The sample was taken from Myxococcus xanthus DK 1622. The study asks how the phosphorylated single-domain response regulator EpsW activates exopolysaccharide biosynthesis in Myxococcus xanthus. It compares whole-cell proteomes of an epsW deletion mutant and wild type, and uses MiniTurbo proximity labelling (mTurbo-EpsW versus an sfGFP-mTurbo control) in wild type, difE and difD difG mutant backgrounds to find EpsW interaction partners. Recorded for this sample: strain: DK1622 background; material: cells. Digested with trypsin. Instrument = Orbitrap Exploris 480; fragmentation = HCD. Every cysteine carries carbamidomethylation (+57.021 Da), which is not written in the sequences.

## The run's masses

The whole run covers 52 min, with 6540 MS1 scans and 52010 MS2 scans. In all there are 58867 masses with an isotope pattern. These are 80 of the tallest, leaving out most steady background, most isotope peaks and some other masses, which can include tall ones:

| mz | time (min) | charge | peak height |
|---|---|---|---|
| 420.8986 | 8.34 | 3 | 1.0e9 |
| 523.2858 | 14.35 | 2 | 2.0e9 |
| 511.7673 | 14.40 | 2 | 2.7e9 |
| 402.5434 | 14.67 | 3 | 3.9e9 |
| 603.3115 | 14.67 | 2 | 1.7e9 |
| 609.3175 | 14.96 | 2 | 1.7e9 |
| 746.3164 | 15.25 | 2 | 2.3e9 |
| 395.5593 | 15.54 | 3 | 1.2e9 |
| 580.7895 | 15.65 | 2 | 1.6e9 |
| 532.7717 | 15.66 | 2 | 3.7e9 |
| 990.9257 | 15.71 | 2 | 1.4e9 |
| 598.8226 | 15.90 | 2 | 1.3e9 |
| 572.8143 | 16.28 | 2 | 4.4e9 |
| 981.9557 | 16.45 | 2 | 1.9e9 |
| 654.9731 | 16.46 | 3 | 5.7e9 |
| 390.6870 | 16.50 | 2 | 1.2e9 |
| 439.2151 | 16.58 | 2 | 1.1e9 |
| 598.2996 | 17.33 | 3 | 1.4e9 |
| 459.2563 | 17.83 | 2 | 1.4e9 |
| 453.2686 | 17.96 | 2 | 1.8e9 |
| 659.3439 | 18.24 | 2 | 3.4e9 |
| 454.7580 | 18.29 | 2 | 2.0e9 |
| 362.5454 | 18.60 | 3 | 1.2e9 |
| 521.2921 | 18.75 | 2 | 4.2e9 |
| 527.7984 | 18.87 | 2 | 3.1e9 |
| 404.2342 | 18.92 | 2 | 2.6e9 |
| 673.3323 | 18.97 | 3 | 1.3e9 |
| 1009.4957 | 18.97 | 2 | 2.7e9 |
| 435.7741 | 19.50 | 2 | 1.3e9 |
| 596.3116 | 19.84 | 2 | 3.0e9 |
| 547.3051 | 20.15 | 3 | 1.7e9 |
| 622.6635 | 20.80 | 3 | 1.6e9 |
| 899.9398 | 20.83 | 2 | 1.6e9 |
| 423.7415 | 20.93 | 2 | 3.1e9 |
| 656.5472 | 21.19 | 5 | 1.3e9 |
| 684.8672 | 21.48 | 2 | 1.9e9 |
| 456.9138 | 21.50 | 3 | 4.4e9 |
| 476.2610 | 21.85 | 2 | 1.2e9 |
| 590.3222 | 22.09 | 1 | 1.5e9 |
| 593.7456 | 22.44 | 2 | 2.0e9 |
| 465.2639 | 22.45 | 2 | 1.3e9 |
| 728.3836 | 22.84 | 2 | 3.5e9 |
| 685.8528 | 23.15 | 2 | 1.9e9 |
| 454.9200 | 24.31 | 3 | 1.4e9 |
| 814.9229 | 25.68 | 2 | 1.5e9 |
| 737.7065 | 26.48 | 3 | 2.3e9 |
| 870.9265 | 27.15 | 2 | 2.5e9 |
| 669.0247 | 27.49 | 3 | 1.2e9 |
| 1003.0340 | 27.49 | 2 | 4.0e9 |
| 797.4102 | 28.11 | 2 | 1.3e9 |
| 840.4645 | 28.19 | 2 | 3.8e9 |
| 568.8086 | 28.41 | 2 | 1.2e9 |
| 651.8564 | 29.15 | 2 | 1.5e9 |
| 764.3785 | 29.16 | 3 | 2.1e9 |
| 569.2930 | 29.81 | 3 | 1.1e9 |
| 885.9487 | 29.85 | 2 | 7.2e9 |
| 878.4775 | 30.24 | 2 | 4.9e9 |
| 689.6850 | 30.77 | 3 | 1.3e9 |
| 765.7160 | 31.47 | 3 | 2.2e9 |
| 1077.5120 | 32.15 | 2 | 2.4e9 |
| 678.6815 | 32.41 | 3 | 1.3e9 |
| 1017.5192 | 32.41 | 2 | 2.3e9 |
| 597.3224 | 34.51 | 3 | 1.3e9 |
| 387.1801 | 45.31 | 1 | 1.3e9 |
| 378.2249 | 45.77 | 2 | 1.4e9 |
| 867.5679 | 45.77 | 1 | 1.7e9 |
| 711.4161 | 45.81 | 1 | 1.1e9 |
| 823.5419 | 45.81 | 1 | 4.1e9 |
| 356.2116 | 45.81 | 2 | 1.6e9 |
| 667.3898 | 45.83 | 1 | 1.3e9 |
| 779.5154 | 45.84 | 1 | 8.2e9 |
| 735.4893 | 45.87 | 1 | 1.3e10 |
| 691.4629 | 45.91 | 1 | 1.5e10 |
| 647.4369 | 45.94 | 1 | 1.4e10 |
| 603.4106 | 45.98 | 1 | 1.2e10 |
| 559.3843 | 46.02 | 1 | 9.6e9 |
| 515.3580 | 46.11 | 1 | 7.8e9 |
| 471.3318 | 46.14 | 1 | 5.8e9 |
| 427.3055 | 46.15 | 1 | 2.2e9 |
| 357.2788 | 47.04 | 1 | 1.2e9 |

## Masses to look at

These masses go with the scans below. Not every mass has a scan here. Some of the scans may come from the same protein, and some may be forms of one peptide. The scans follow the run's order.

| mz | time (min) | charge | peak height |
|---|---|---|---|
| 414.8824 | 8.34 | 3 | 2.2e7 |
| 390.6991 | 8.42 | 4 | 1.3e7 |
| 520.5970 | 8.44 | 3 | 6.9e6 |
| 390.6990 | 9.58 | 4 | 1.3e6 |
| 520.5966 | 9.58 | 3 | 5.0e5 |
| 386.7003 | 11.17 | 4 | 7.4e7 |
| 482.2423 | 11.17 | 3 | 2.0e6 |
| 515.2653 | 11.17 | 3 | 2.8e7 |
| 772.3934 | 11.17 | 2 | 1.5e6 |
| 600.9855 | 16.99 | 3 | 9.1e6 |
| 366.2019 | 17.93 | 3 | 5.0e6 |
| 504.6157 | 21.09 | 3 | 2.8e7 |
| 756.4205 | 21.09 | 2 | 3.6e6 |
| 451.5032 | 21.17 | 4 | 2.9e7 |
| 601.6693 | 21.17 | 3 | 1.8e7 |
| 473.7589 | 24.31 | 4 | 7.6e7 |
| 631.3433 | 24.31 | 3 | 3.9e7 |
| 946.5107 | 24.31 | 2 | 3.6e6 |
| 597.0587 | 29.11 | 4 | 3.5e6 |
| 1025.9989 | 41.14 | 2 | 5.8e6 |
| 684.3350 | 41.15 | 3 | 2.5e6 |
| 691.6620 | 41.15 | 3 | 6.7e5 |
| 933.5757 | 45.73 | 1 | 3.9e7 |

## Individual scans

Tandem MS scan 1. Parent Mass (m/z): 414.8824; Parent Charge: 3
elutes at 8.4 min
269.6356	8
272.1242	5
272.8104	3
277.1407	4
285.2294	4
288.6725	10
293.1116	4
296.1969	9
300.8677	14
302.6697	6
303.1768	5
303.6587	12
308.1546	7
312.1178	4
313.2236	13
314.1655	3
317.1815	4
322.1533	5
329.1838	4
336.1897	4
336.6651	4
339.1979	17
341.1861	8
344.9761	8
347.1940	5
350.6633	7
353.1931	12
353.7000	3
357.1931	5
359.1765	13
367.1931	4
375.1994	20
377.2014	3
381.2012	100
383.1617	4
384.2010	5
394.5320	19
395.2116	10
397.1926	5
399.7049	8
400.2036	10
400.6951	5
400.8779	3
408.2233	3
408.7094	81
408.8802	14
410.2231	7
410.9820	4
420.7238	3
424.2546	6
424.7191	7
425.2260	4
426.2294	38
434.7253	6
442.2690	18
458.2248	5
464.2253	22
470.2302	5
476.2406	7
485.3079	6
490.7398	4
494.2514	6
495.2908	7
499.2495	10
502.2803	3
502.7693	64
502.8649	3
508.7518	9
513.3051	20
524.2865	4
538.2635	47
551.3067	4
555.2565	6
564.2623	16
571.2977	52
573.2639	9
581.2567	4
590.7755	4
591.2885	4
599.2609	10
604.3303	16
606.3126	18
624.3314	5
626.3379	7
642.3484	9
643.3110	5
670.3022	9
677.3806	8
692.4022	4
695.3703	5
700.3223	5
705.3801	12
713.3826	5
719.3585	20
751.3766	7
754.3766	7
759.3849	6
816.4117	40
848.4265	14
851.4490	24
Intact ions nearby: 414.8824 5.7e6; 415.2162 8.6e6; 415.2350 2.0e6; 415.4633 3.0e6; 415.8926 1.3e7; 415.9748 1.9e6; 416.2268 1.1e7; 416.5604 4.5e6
Call: THRPGGVYEAR
Posterior probability: 0.99
Fragment matches: 375.20 = y3, 538.26 = y4, 269.64 = y4²⁺, 751.38 = y7, 848.43 = y8, 424.72 = y8²⁺, 502.77 = y9²⁺, 571.30 = y10²⁺, 381.20 = y10³⁺, 395.21 = b3, 606.31 = b6, 303.66 = b6²⁺, 705.38 = b7, 353.19 = b7²⁺, 434.73 = b8²⁺, 499.25 = b9²⁺, 357.19 = y3-H2O, 494.25 = y9-NH3²⁺, 377.20 = b3-H2O, 490.74 = b9-NH3²⁺, 677.38 = a7, 408.88 = parent-H2O³⁺

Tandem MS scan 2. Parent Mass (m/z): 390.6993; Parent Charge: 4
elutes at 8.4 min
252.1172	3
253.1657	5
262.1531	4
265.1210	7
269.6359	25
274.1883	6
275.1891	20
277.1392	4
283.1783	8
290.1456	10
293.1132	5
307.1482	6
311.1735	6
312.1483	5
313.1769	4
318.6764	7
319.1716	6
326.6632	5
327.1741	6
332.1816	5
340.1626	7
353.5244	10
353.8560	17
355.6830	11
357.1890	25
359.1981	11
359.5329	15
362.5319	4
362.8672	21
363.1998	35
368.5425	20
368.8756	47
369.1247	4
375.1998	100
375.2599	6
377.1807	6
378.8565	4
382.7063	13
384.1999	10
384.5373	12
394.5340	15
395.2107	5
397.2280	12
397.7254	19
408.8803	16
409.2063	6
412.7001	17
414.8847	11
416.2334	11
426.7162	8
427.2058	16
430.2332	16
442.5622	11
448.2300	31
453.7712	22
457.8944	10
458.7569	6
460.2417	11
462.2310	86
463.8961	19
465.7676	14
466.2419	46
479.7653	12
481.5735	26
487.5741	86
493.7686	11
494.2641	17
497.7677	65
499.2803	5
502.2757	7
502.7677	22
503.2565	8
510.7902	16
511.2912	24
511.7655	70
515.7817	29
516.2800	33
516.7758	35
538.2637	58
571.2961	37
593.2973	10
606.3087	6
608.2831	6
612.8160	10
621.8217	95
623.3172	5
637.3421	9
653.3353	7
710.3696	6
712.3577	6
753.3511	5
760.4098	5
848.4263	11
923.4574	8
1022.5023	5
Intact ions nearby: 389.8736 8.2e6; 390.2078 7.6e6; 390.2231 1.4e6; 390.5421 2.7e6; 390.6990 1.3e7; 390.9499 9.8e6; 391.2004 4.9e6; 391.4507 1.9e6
Relative to scan 1, the neutral mass is about 317.14 Da heavier. Shared peaks include that scan's y3, y4, y4²⁺, y8, y9²⁺ and y10²⁺. Moved by the same mass, divided by the ion's charge: that scan's b3 to 712.36 (b6 here), b6 to 923.46 (b9 here), b6²⁺ to 462.23 (b9²⁺ here), b7²⁺ to 511.77 (b10²⁺ here), b8²⁺ to 593.30 (b11²⁺ here).
Call: VAM[Oxidation]THRPGGVYEAR
Posterior probability: 0.99
Fragment matches: 375.20 = y3, 538.26 = y4, 269.64 = y4²⁺, 319.17 = y5²⁺, 848.43 = y8, 502.77 = y9²⁺, 571.30 = y10²⁺, 621.82 = y11²⁺, 414.88 = y11³⁺, 463.90 = y12³⁺, 487.57 = y13³⁺, 712.36 = b6, 923.46 = b9, 462.23 = b9²⁺, 511.77 = b10²⁺, 593.30 = b11²⁺, 357.19 = y3-H2O, 493.77 = y9-H2O²⁺, 612.82 = y11-H2O²⁺, 503.26 = b10-NH3²⁺, 265.12 = internal YE-CO, 293.11 = internal YE, 311.17 = internal PGGV, 377.18 = internal GGVY

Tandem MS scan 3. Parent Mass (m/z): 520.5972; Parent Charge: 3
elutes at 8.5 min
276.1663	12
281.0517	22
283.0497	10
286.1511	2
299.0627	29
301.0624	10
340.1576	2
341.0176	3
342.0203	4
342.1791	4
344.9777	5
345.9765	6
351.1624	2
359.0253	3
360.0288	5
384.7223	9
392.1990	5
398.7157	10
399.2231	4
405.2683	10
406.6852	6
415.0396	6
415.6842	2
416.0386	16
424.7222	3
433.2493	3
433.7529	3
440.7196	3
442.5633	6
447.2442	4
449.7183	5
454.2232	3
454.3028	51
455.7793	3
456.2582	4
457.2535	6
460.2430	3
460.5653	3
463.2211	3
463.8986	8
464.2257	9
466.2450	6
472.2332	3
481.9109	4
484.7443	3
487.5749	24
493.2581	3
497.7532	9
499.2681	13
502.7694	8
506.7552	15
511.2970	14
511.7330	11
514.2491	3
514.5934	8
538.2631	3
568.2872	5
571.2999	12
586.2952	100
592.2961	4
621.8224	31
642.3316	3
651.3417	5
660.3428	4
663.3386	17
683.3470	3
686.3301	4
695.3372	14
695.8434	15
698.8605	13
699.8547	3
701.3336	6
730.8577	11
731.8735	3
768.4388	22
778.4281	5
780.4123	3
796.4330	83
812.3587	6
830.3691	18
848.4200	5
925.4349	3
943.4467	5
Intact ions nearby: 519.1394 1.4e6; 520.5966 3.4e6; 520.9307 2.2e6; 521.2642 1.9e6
The same neutral mass as scan 2, at another charge and at about the same time. The peaks in common include that scan's y4, y8, y9²⁺, y10²⁺, y11²⁺, y12³⁺ and y13³⁺.
Call: VAM[Oxidation]THRPGGVYEAR
Posterior probability: 0.90
Fragment matches: 538.26 = y4, 848.42 = y8, 424.72 = y8²⁺, 502.77 = y9²⁺, 571.30 = y10²⁺, 621.82 = y11²⁺, 695.34 = y12²⁺, 463.90 = y12³⁺, 730.86 = y13²⁺, 487.57 = y13³⁺, 663.34 = y12-CH4SO²⁺, 686.33 = y12-H2O²⁺, 698.86 = y13-CH4SO²⁺, 499.27 = parent-CH4SO³⁺, 514.59 = parent-H2O³⁺, 695.84 = y12²⁺ 13C

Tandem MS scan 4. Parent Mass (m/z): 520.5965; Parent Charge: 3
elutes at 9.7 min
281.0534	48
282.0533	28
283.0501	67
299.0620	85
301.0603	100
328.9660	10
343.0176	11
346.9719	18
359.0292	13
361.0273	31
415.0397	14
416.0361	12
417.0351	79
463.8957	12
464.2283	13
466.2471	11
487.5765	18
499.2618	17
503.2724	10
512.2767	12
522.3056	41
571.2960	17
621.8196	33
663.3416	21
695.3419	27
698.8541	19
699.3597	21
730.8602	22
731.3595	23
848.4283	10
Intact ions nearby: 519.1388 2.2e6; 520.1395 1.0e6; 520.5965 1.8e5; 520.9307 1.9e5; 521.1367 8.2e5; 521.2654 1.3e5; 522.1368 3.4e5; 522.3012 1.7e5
Same neutral mass as scan 2, at another charge. The peaks in common include scan 2's y8, y10²⁺, y11²⁺, y12³⁺ and y13³⁺.
Call: VAM[Oxidation]THRPGGVYEAR
Posterior probability: 0.90
Fragment matches: 848.43 = y8, 571.30 = y10²⁺, 621.82 = y11²⁺, 695.34 = y12²⁺, 463.90 = y12³⁺, 730.86 = y13²⁺, 487.58 = y13³⁺, 663.34 = y12-CH4SO²⁺, 499.26 = parent-CH4SO³⁺, 464.23 = y12³⁺ 13C, 731.36 = y13²⁺ 13C

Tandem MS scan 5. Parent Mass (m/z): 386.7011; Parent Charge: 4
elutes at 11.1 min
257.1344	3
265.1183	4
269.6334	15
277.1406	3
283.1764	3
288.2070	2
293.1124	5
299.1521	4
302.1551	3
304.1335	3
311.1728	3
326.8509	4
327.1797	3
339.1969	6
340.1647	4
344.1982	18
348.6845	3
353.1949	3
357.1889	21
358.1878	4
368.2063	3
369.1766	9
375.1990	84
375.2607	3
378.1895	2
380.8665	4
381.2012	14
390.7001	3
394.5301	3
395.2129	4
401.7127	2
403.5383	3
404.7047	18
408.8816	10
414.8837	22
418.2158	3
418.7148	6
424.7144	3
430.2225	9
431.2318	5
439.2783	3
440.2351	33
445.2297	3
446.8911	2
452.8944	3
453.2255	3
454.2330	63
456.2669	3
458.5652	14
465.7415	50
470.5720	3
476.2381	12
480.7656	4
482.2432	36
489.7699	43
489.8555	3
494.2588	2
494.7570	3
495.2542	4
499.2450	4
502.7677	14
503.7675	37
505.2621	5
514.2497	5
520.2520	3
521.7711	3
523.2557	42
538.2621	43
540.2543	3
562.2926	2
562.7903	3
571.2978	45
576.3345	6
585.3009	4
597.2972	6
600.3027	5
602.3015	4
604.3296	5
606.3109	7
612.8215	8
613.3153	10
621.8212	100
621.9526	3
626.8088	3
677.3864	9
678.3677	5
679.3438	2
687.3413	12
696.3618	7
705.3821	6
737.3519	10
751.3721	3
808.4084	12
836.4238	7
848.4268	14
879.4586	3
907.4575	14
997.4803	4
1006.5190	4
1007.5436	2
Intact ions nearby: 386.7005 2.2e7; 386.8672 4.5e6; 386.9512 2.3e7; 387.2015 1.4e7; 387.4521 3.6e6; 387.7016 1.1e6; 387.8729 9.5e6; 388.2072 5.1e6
Compared with scan 4, this peptide measures about 15.99 Da lighter. Recurring here: that scan's y8, y10²⁺ and y11²⁺. Shifted by that mass, divided by the ion's charge: that scan's y12²⁺ to 687.34, y12³⁺ to 458.57, y13³⁺ to 482.24.
Call: VAMTHRPGGVYEAR
Posterior probability: 0.99
Fragment matches: 375.20 = y3, 538.26 = y4, 269.63 = y4²⁺, 751.37 = y7, 848.43 = y8, 424.71 = y8²⁺, 502.77 = y9²⁺, 571.30 = y10²⁺, 381.20 = y10³⁺, 621.82 = y11²⁺, 414.88 = y11³⁺, 687.34 = y12²⁺, 458.57 = y12³⁺, 482.24 = y13³⁺, 302.16 = b3, 696.36 = b6, 348.68 = b6²⁺, 907.46 = b9, 454.23 = b9²⁺, 1006.52 = b10, 503.77 = b10²⁺, 585.30 = b11²⁺, 357.19 = y3-H2O, 520.25 = y4-H2O, 494.26 = y9-NH3²⁺, 562.29 = y10-H2O²⁺, 612.82 = y11-H2O²⁺, 445.23 = b9-H2O²⁺, 494.76 = b10-H2O²⁺, 495.25 = b10-NH3²⁺, 879.46 = a9, 265.12 = internal YE-CO, 293.11 = internal YE, 304.13 = internal AMT, 311.17 = internal PGGV, 368.21 = internal RPGG, 395.21 = internal THR, 562.79 = y10-H2O²⁺ 13C

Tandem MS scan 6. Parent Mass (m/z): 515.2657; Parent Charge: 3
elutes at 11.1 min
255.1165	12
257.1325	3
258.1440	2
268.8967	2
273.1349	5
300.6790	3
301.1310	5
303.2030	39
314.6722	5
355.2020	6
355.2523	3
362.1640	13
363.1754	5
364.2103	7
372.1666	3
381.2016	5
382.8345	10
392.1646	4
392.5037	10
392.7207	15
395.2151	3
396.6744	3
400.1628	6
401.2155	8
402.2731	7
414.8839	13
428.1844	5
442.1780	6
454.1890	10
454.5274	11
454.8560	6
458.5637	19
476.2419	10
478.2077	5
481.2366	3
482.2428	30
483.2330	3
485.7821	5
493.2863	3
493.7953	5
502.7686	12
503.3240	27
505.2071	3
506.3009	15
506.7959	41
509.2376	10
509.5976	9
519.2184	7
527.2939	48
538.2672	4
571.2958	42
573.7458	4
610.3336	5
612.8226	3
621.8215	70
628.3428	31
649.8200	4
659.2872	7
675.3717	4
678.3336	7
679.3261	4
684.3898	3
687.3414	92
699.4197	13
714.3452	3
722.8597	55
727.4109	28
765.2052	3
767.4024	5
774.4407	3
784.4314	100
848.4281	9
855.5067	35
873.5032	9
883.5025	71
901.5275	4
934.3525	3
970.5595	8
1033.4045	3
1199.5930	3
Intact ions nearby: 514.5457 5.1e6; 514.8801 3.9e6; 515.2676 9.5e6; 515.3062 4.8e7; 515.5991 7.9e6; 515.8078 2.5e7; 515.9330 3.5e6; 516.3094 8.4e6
Same neutral mass as scan 5, at another charge and at about the same time. The peaks in common include scan 5's y8, y9²⁺, y10²⁺, y11²⁺, y11³⁺, y12²⁺, y12³⁺ and y13³⁺.
Call: VAMTHRPGGVYEAR
Posterior probability: 0.99
Fragment matches: 538.27 = y4, 848.43 = y8, 502.77 = y9²⁺, 571.30 = y10²⁺, 621.82 = y11²⁺, 414.88 = y11³⁺, 687.34 = y12²⁺, 458.56 = y12³⁺, 722.86 = y13²⁺, 482.24 = y13³⁺, 649.82 = b12²⁺, 678.33 = y12-H2O²⁺, 714.35 = y13-NH3²⁺, 395.22 = internal THR
Probable second peptide in the scan: RVVGDTVGVK, 2+, precursor 515.31. Ions: 303.20 = y3, 402.27 = y4, 527.29 = b5, 628.34 = b6, 675.37 = y7, 727.41 = b7, 774.44 = y8, 784.43 = b8, 873.50 = y9, 883.50 = b9

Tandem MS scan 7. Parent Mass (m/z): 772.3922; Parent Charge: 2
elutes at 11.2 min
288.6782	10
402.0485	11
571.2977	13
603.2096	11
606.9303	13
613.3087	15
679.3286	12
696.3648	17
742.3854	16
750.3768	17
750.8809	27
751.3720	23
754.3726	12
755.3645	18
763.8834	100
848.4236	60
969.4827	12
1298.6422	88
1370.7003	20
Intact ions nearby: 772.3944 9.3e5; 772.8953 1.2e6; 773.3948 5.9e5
The same neutral mass as scan 5, at another charge and at about the same time. Recurring here: that scan's b6, y7, y8 and y10²⁺.
Call: VAMTHRPGGVYEAR
Posterior probability: 0.90
Fragment matches: 751.37 = y7, 848.42 = y8, 571.30 = y10²⁺, 696.36 = b6, 1298.64 = b12, 613.31 = y11-NH3²⁺, 679.33 = b6-NH3, 763.88 = parent-NH3²⁺

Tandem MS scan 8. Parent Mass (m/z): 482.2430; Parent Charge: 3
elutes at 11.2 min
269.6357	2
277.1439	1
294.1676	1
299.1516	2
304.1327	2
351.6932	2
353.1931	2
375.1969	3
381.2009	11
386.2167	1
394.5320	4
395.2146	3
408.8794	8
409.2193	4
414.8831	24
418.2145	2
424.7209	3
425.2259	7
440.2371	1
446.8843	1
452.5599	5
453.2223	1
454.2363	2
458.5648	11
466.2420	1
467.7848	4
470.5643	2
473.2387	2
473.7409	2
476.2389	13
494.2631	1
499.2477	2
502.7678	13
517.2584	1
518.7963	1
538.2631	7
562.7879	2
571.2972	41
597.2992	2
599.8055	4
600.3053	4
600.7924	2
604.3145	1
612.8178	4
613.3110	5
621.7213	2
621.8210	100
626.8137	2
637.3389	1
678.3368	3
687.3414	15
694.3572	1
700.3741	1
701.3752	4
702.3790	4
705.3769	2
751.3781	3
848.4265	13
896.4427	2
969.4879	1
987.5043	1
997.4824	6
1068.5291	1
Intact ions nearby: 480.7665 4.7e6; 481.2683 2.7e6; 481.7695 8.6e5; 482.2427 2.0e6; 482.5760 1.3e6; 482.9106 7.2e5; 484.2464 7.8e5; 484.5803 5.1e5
Relative to scan 7, this peptide measures about 99.06 Da lighter. The two peak together, so the shorter may have broken off the longer in the ion source. Shared peaks include scan 7's y8 and y10²⁺. Shifted by that mass: scan 7's b6 to 597.30 (b5 here).
Call: AMTHRPGGVYEAR
Posterior probability: 0.99
Fragment matches: 375.20 = y3, 538.26 = y4, 269.64 = y4²⁺, 637.34 = y5, 848.43 = y8, 424.72 = y8²⁺, 502.77 = y9²⁺, 571.30 = y10²⁺, 381.20 = y10³⁺, 621.82 = y11²⁺, 414.88 = y11³⁺, 687.34 = y12²⁺, 458.56 = y12³⁺, 304.13 = b3, 597.30 = b5, 299.15 = b5²⁺, 694.36 = b6, 751.38 = b7, 454.24 = b9²⁺, 987.50 = y9-NH3, 494.26 = y9-NH3²⁺, 562.79 = y10-NH3²⁺, 612.82 = y11-H2O²⁺, 613.31 = y11-NH3²⁺, 678.34 = y12-H2O²⁺, 476.24 = parent-H2O³⁺, 294.17 = internal HR, 395.21 = internal THR

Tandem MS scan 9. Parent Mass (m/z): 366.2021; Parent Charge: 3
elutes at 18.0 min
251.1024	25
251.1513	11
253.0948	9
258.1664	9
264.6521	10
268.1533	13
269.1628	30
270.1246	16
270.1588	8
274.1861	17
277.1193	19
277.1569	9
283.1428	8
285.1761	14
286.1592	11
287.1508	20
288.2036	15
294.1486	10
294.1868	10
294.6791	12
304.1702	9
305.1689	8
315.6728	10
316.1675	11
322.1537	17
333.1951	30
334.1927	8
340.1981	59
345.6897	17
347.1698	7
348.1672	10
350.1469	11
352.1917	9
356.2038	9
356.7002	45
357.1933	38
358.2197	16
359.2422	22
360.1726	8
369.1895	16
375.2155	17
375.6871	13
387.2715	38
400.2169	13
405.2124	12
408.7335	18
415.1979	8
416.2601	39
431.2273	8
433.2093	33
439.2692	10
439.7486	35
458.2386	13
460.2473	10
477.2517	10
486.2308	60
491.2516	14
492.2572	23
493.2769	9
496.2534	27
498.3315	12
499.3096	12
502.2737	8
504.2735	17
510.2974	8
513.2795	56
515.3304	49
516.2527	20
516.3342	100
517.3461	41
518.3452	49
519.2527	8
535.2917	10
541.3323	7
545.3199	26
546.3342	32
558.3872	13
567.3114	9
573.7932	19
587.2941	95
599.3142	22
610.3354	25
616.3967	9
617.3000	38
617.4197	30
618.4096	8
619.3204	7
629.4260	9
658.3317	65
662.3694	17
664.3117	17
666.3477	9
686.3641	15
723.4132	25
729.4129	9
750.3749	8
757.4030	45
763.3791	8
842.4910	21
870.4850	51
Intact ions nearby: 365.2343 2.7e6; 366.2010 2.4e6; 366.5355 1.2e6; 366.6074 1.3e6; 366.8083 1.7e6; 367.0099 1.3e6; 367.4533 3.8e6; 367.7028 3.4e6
Call: AFRPDAVAIH
Posterior probability: 0.99
Fragment matches: 269.16 = y2, 340.20 = y3, 439.27 = y4, 510.30 = y5, 439.75 = y8²⁺, 513.28 = y9²⁺, 375.22 = b3, 587.29 = b5, 294.15 = b5²⁺, 658.33 = b6, 757.40 = b7, 251.15 = y2-H2O, 431.23 = y8-NH3²⁺, 504.27 = y9-H2O²⁺, 369.19 = internal RPD, 567.31 = internal PDAVAI

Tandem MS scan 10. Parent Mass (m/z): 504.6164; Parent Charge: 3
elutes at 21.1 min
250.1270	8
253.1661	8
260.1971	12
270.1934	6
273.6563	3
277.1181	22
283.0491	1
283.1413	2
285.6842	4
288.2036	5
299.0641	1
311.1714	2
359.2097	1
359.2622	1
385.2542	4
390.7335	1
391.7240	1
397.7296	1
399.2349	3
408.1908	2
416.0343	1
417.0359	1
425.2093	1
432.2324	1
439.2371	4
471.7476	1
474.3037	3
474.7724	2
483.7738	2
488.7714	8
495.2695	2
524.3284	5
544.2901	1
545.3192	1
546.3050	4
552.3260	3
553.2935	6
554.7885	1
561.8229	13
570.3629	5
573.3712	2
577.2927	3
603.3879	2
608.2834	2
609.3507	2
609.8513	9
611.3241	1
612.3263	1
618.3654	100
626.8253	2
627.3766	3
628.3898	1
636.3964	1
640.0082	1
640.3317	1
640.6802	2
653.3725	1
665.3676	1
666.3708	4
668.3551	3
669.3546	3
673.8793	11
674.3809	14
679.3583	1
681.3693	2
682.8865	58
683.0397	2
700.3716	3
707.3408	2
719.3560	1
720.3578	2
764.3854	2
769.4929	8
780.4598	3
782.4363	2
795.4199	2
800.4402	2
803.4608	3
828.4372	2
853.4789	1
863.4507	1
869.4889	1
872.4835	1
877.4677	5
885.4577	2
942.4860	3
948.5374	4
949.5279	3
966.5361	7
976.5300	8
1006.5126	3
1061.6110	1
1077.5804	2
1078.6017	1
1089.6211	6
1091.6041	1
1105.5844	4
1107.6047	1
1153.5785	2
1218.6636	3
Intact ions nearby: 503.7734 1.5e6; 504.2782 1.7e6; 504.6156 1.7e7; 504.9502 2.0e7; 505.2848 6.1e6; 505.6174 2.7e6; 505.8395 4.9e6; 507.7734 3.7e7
Call: FEIRPGQGGPNVLK
Posterior probability: 0.99
Fragment matches: 260.20 = y2, 359.26 = y3, 570.36 = y5, 285.68 = y5²⁺, 627.38 = y6, 869.49 = y9, 966.54 = y10, 483.77 = y10²⁺, 561.82 = y11²⁺, 618.37 = y12²⁺, 682.89 = y13²⁺, 277.12 = b2, 546.31 = b4, 273.66 = b4²⁺, 700.37 = b6, 828.44 = b7, 885.46 = b8, 942.49 = b9, 471.75 = b9²⁺, 1153.58 = b11, 577.29 = b11²⁺, 626.83 = b12²⁺, 609.85 = y12-NH3²⁺, 673.88 = y13-H2O²⁺, 674.38 = y13-NH3²⁺, 800.44 = a7, 270.19 = internal IR, 283.14 = internal PGQ, 311.17 = internal PNV, 399.23 = internal EIR

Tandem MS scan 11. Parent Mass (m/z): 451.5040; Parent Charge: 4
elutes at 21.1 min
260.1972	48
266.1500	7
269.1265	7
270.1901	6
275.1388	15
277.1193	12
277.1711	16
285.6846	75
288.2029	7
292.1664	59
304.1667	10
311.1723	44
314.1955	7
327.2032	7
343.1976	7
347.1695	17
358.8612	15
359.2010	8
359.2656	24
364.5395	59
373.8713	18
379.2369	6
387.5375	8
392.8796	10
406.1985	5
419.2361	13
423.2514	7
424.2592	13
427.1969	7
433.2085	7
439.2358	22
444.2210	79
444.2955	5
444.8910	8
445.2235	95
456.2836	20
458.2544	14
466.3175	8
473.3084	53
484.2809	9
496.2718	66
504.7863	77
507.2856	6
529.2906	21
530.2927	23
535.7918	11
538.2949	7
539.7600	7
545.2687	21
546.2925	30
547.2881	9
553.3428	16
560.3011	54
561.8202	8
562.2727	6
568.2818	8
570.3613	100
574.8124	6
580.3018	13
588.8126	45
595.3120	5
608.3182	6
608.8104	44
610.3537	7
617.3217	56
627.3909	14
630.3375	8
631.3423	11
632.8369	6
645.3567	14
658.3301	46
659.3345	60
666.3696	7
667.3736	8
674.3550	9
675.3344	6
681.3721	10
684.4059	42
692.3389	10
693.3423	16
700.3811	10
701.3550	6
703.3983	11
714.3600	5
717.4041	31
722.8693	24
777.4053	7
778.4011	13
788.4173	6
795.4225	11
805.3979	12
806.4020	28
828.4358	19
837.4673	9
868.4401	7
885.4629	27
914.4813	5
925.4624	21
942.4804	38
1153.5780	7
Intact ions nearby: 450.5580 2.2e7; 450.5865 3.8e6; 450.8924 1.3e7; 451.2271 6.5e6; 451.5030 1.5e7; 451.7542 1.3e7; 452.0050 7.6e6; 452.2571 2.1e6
Relative to scan 10, this peptide measures about 291.16 Da heavier. The peaks in common include scan 10's y2, y3, y5, y5²⁺, y6 and y11²⁺. Shifted by that mass, divided by the ion's charge: that scan's b2 to 568.28 (b4 here), b4 to 837.47 (b6 here), b4²⁺ to 419.24 (b6²⁺ here), b9²⁺ to 617.32 (b11²⁺ here), b11²⁺ to 722.87 (b13²⁺ here).
Call: YKFEIRPGQGGPNVLK
Posterior probability: 0.99
Fragment matches: 260.20 = y2, 359.27 = y3, 473.31 = y4, 570.36 = y5, 285.68 = y5²⁺, 627.39 = y6, 314.20 = y6²⁺, 684.41 = y7, 561.82 = y11²⁺, 292.17 = b2, 439.24 = b3, 568.28 = b4, 837.47 = b6, 419.24 = b6²⁺, 496.27 = b8²⁺, 560.30 = b9²⁺, 373.87 = b9³⁺, 588.81 = b10²⁺, 392.88 = b10³⁺, 617.32 = b11²⁺, 722.87 = b13²⁺, 456.28 = y4-NH3, 277.17 = y5-NH3²⁺, 610.35 = y6-NH3, 667.37 = y7-NH3, 275.14 = b2-NH3, 580.30 = b10-NH3²⁺, 608.32 = b11-H2O²⁺, 608.81 = b11-NH3²⁺, 714.36 = b13-NH3²⁺, 269.13 = internal GPN, 277.12 = internal FE, 311.17 = internal PNV, 327.20 = internal NVL, 424.26 = internal PNVL
Probable second peptide in the scan: RGPFAEFTPGDR, 3+, precursor 450.56. Ions: 347.17 = y3, 444.22 = y4, 458.25 = b4, 529.29 = b5, 545.27 = y5, 658.33 = b6, 692.34 = y6, 805.40 = b7

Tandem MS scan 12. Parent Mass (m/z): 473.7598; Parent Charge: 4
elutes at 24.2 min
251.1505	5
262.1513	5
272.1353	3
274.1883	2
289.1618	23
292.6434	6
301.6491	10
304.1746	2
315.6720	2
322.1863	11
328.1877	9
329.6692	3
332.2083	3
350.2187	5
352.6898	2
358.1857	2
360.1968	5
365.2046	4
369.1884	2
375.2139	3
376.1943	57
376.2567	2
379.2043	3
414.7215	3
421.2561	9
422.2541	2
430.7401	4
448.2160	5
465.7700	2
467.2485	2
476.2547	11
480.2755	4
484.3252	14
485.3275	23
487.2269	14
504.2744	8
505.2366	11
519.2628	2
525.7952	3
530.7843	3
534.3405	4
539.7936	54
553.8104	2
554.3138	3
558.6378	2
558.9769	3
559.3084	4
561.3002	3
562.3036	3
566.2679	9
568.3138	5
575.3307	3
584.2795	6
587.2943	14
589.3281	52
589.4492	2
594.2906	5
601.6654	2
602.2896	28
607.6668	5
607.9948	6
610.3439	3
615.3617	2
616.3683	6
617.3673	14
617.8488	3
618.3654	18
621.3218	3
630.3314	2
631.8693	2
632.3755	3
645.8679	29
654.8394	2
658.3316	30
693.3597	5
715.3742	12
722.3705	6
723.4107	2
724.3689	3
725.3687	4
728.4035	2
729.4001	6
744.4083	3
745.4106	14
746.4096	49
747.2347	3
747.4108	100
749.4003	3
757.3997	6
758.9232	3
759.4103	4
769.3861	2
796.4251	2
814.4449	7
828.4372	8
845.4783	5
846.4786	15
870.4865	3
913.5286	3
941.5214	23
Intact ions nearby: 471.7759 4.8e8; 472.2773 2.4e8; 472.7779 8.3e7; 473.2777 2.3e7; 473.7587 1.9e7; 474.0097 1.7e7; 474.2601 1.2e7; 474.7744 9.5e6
Against scan 9, the neutral mass is about 795.43 Da heavier. Recurring here: scan 9's b3, b5, b6 and b7.
Call: AFRPDAVAIHVLPESGGR
Posterior probability: 0.99
Fragment matches: 289.16 = y3, 376.19 = y4, 505.24 = y5, 602.29 = y6, 301.65 = y6²⁺, 715.37 = y7, 814.44 = y8, 476.25 = y9²⁺, 568.31 = y11²⁺, 617.85 = y12²⁺, 759.41 = y15²⁺, 558.64 = y16³⁺, 607.67 = y17³⁺, 375.21 = b3, 587.29 = b5, 658.33 = b6, 329.67 = b6²⁺, 757.40 = b7, 379.20 = b7²⁺, 828.44 = b8, 414.72 = b8²⁺, 941.52 = b9, 539.79 = b10²⁺, 360.20 = b10³⁺, 589.33 = b11²⁺, 645.87 = b12²⁺, 758.92 = b14²⁺, 272.14 = y3-NH3, 358.19 = y4-H2O, 487.23 = y5-H2O, 584.28 = y6-H2O, 292.64 = y6-H2O²⁺, 796.43 = y8-H2O, 467.25 = y9-H2O²⁺, 559.31 = y11-H2O²⁺, 530.78 = b10-H2O²⁺, 729.40 = a7, 913.53 = a9, 251.15 = internal IH, 304.17 = internal FR, 322.19 = internal AIH, 350.22 = internal IHV, 369.19 = internal RPD, 421.26 = internal VAIH, 558.98 = y16³⁺ 13C
Probable second peptide in the scan: HEVDLVYLADSR, 3+, precursor 472.91. Ions: 262.15 = y2, 448.22 = y4, 561.30 = y5, 594.29 = b5, 693.36 = b6

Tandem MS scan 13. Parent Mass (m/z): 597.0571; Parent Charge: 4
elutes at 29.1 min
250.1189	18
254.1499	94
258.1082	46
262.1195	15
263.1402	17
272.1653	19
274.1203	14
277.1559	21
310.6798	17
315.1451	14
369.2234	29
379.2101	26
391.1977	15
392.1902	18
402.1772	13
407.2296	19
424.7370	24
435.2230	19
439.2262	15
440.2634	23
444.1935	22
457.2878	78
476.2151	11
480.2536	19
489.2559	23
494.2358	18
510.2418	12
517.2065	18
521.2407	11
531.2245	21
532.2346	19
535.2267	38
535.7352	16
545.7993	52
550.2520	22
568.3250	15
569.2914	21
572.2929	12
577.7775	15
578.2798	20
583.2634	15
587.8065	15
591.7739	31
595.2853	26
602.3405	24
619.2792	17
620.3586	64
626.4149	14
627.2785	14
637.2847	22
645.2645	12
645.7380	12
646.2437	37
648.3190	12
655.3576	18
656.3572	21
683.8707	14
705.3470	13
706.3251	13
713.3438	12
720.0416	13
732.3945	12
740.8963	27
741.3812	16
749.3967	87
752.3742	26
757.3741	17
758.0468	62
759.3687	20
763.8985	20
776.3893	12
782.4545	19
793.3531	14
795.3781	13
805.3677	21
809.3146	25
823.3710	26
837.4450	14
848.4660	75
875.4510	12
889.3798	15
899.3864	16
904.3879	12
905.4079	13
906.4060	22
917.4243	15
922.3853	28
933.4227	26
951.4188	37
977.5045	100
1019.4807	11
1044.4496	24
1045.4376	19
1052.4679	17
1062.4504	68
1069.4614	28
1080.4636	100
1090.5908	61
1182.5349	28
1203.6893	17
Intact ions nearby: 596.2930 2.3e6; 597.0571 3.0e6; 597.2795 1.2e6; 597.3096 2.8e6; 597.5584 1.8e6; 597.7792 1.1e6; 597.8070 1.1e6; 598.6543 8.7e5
Call: IN[Deamidated]GKDQTFNYLLEVEYPGKR
Posterior probability: 0.85
Not ruled out: INGKDQTFN[Deamidated]YLLEVEYPGKR (prob. 0.10)
Positional isomers that this scan does not fully resolve.
Fragment matches (best match): 457.29 = y4, 620.36 = y5, 310.68 = y5²⁺, 749.40 = y6, 848.47 = y7, 424.74 = y7²⁺, 977.50 = y8, 489.26 = y8²⁺, 1090.59 = y9, 545.80 = y9²⁺, 1203.69 = y10, 602.34 = y10²⁺, 683.87 = y11²⁺, 740.90 = y12²⁺, 758.05 = y19³⁺, 1019.48 = b9, 510.24 = b9²⁺, 1182.53 = b10, 591.77 = b10²⁺, 648.32 = b11²⁺, 440.26 = y4-NH3, 480.25 = y8-H2O²⁺, 583.26 = b10-NH3²⁺, 391.20 = internal NYL

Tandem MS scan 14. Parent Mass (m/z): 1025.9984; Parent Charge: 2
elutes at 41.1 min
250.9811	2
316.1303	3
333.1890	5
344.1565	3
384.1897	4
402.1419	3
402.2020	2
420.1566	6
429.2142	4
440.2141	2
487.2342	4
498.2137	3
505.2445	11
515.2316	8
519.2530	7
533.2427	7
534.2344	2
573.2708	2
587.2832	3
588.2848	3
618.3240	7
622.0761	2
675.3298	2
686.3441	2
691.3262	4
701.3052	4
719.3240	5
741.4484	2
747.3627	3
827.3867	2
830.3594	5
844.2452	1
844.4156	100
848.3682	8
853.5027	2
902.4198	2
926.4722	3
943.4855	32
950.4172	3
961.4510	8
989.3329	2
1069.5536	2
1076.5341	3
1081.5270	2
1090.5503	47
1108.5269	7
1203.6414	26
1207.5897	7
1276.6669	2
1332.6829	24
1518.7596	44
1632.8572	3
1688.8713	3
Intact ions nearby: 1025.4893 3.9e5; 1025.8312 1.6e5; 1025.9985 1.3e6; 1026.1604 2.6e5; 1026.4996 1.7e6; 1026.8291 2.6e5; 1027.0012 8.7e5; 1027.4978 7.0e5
Call: MGSSGIWELFVPEVGEGTR
Posterior probability: 0.99
Fragment matches: 333.19 = y3, 519.25 = y5, 618.32 = y6, 747.36 = y7, 844.42 = y8, 943.49 = y9, 1090.55 = y10, 1203.64 = y11, 1332.68 = y12, 1518.76 = y13, 1688.87 = y15, 420.16 = b5, 533.24 = b6, 719.32 = b7, 848.37 = b8, 961.45 = b9, 1108.53 = b10, 1207.59 = b11, 827.39 = y8-NH3, 926.47 = y9-NH3, 402.14 = b5-H2O, 515.23 = b6-H2O, 701.31 = b7-H2O, 830.36 = b8-H2O, 505.24 = a6, 691.33 = a7, 316.13 = internal WE, 429.21 = internal IWE

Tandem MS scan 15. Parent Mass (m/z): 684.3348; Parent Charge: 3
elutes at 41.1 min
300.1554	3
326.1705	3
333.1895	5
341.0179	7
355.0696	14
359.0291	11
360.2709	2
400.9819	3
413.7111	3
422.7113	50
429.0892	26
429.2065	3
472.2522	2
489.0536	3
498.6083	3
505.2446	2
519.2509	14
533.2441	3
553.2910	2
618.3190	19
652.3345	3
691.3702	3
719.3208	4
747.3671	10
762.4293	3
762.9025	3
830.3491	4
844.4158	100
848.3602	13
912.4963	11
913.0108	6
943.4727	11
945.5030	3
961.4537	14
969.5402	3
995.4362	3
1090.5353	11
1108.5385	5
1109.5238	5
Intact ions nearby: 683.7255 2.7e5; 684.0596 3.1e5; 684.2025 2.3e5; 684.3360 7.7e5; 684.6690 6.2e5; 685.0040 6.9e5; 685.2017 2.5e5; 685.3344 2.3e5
The same neutral mass as scan 14, at another charge and at about the same time. The peaks in common include scan 14's b9, y3, y5, y6, y7, y8, y9 and y10.
Call: MGSSGIWELFVPEVGEGTR
Posterior probability: 0.99
Fragment matches: 333.19 = y3, 519.25 = y5, 618.32 = y6, 747.37 = y7, 844.42 = y8, 422.71 = y8²⁺, 943.47 = y9, 472.25 = y9²⁺, 1090.54 = y10, 533.24 = b6, 719.32 = b7, 848.36 = b8, 961.45 = b9, 413.71 = y8-H2O²⁺, 830.35 = b8-H2O, 505.24 = a6, 326.17 = internal VPE

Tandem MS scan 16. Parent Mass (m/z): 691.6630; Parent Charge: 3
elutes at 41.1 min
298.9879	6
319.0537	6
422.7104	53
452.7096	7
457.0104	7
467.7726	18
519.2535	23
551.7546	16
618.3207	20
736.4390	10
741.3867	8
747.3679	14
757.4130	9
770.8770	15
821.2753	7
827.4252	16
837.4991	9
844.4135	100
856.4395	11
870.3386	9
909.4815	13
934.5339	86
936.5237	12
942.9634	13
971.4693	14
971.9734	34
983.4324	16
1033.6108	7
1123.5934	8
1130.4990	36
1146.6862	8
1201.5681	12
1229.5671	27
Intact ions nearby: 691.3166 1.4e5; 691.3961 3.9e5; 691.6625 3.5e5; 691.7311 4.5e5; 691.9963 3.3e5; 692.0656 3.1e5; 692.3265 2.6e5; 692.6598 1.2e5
Compared with scan 15, this peptide measures about 21.98 Da heavier. Shared peaks include that scan's y5, y6, y7, y8 and y8²⁺. Shifted by that mass: scan 15's b8 to 870.34, b9 to 983.43.
Call: MGSSGIWELFVPEVGEGTR, carrying a sodium ion in place of a proton (+21.982 Da) at an undetermined site
Posterior probability: 0.90
Fragment matches: 519.25 = y5, 618.32 = y6, 747.37 = y7, 844.41 = y8, 422.71 = y8²⁺, 770.88 = y13²⁺, 827.43 = y14²⁺, 942.96 = y17²⁺, 971.47 = y18²⁺, 870.34 = b8, 983.43 = b9, 1130.50 = b10, 1229.57 = b11, 1201.57 = a11

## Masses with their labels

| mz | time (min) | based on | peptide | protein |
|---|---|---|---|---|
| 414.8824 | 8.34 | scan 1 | THRPGGVYEAR | glgB |
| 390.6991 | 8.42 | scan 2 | VAM[Oxidation]THRPGGVYEAR | glgB |
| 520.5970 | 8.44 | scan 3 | VAM[Oxidation]THRPGGVYEAR | glgB |
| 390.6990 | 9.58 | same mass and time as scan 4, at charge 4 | VAM[Oxidation]THRPGGVYEAR | glgB |
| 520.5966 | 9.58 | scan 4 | VAM[Oxidation]THRPGGVYEAR | glgB |
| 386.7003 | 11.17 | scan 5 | VAMTHRPGGVYEAR | glgB |
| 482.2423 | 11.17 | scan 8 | AMTHRPGGVYEAR | glgB |
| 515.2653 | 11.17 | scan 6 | VAMTHRPGGVYEAR | glgB |
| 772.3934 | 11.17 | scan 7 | VAMTHRPGGVYEAR | glgB |
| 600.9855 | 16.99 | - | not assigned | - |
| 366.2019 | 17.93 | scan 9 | AFRPDAVAIH | glgB |
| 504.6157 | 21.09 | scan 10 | FEIRPGQGGPNVLK | glgB |
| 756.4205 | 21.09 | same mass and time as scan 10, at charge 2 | FEIRPGQGGPNVLK | glgB |
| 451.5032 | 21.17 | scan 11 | YKFEIRPGQGGPNVLK | glgB |
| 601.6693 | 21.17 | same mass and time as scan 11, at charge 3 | YKFEIRPGQGGPNVLK | glgB |
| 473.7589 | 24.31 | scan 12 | AFRPDAVAIHVLPESGGR | glgB |
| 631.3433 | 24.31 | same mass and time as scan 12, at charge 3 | AFRPDAVAIHVLPESGGR | glgB |
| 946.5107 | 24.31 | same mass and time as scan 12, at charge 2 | AFRPDAVAIHVLPESGGR | glgB |
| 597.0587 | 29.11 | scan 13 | IN[Deamidated]GKDQTFNYLLEVEYPGKR (site uncertain) | glgB |
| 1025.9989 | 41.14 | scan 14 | MGSSGIWELFVPEVGEGTR | glgB |
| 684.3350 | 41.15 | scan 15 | MGSSGIWELFVPEVGEGTR | glgB |
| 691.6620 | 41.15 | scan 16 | MGSSGIWELFVPEVGEGTR + a sodium ion in place of a proton (+21.982 Da) (site open) | glgB |
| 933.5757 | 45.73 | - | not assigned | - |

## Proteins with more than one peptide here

- Scans 1, 2, 3, 4, 5, 6, 7, 8, 9, 10, 11, 12, 13, 14, 15 and 16: 9 peptides of 1,4-alpha-glucan branching enzyme GlgB (glgB, Q1D654). These scans cover residues 42-93 and 171-205 of its 734 residues.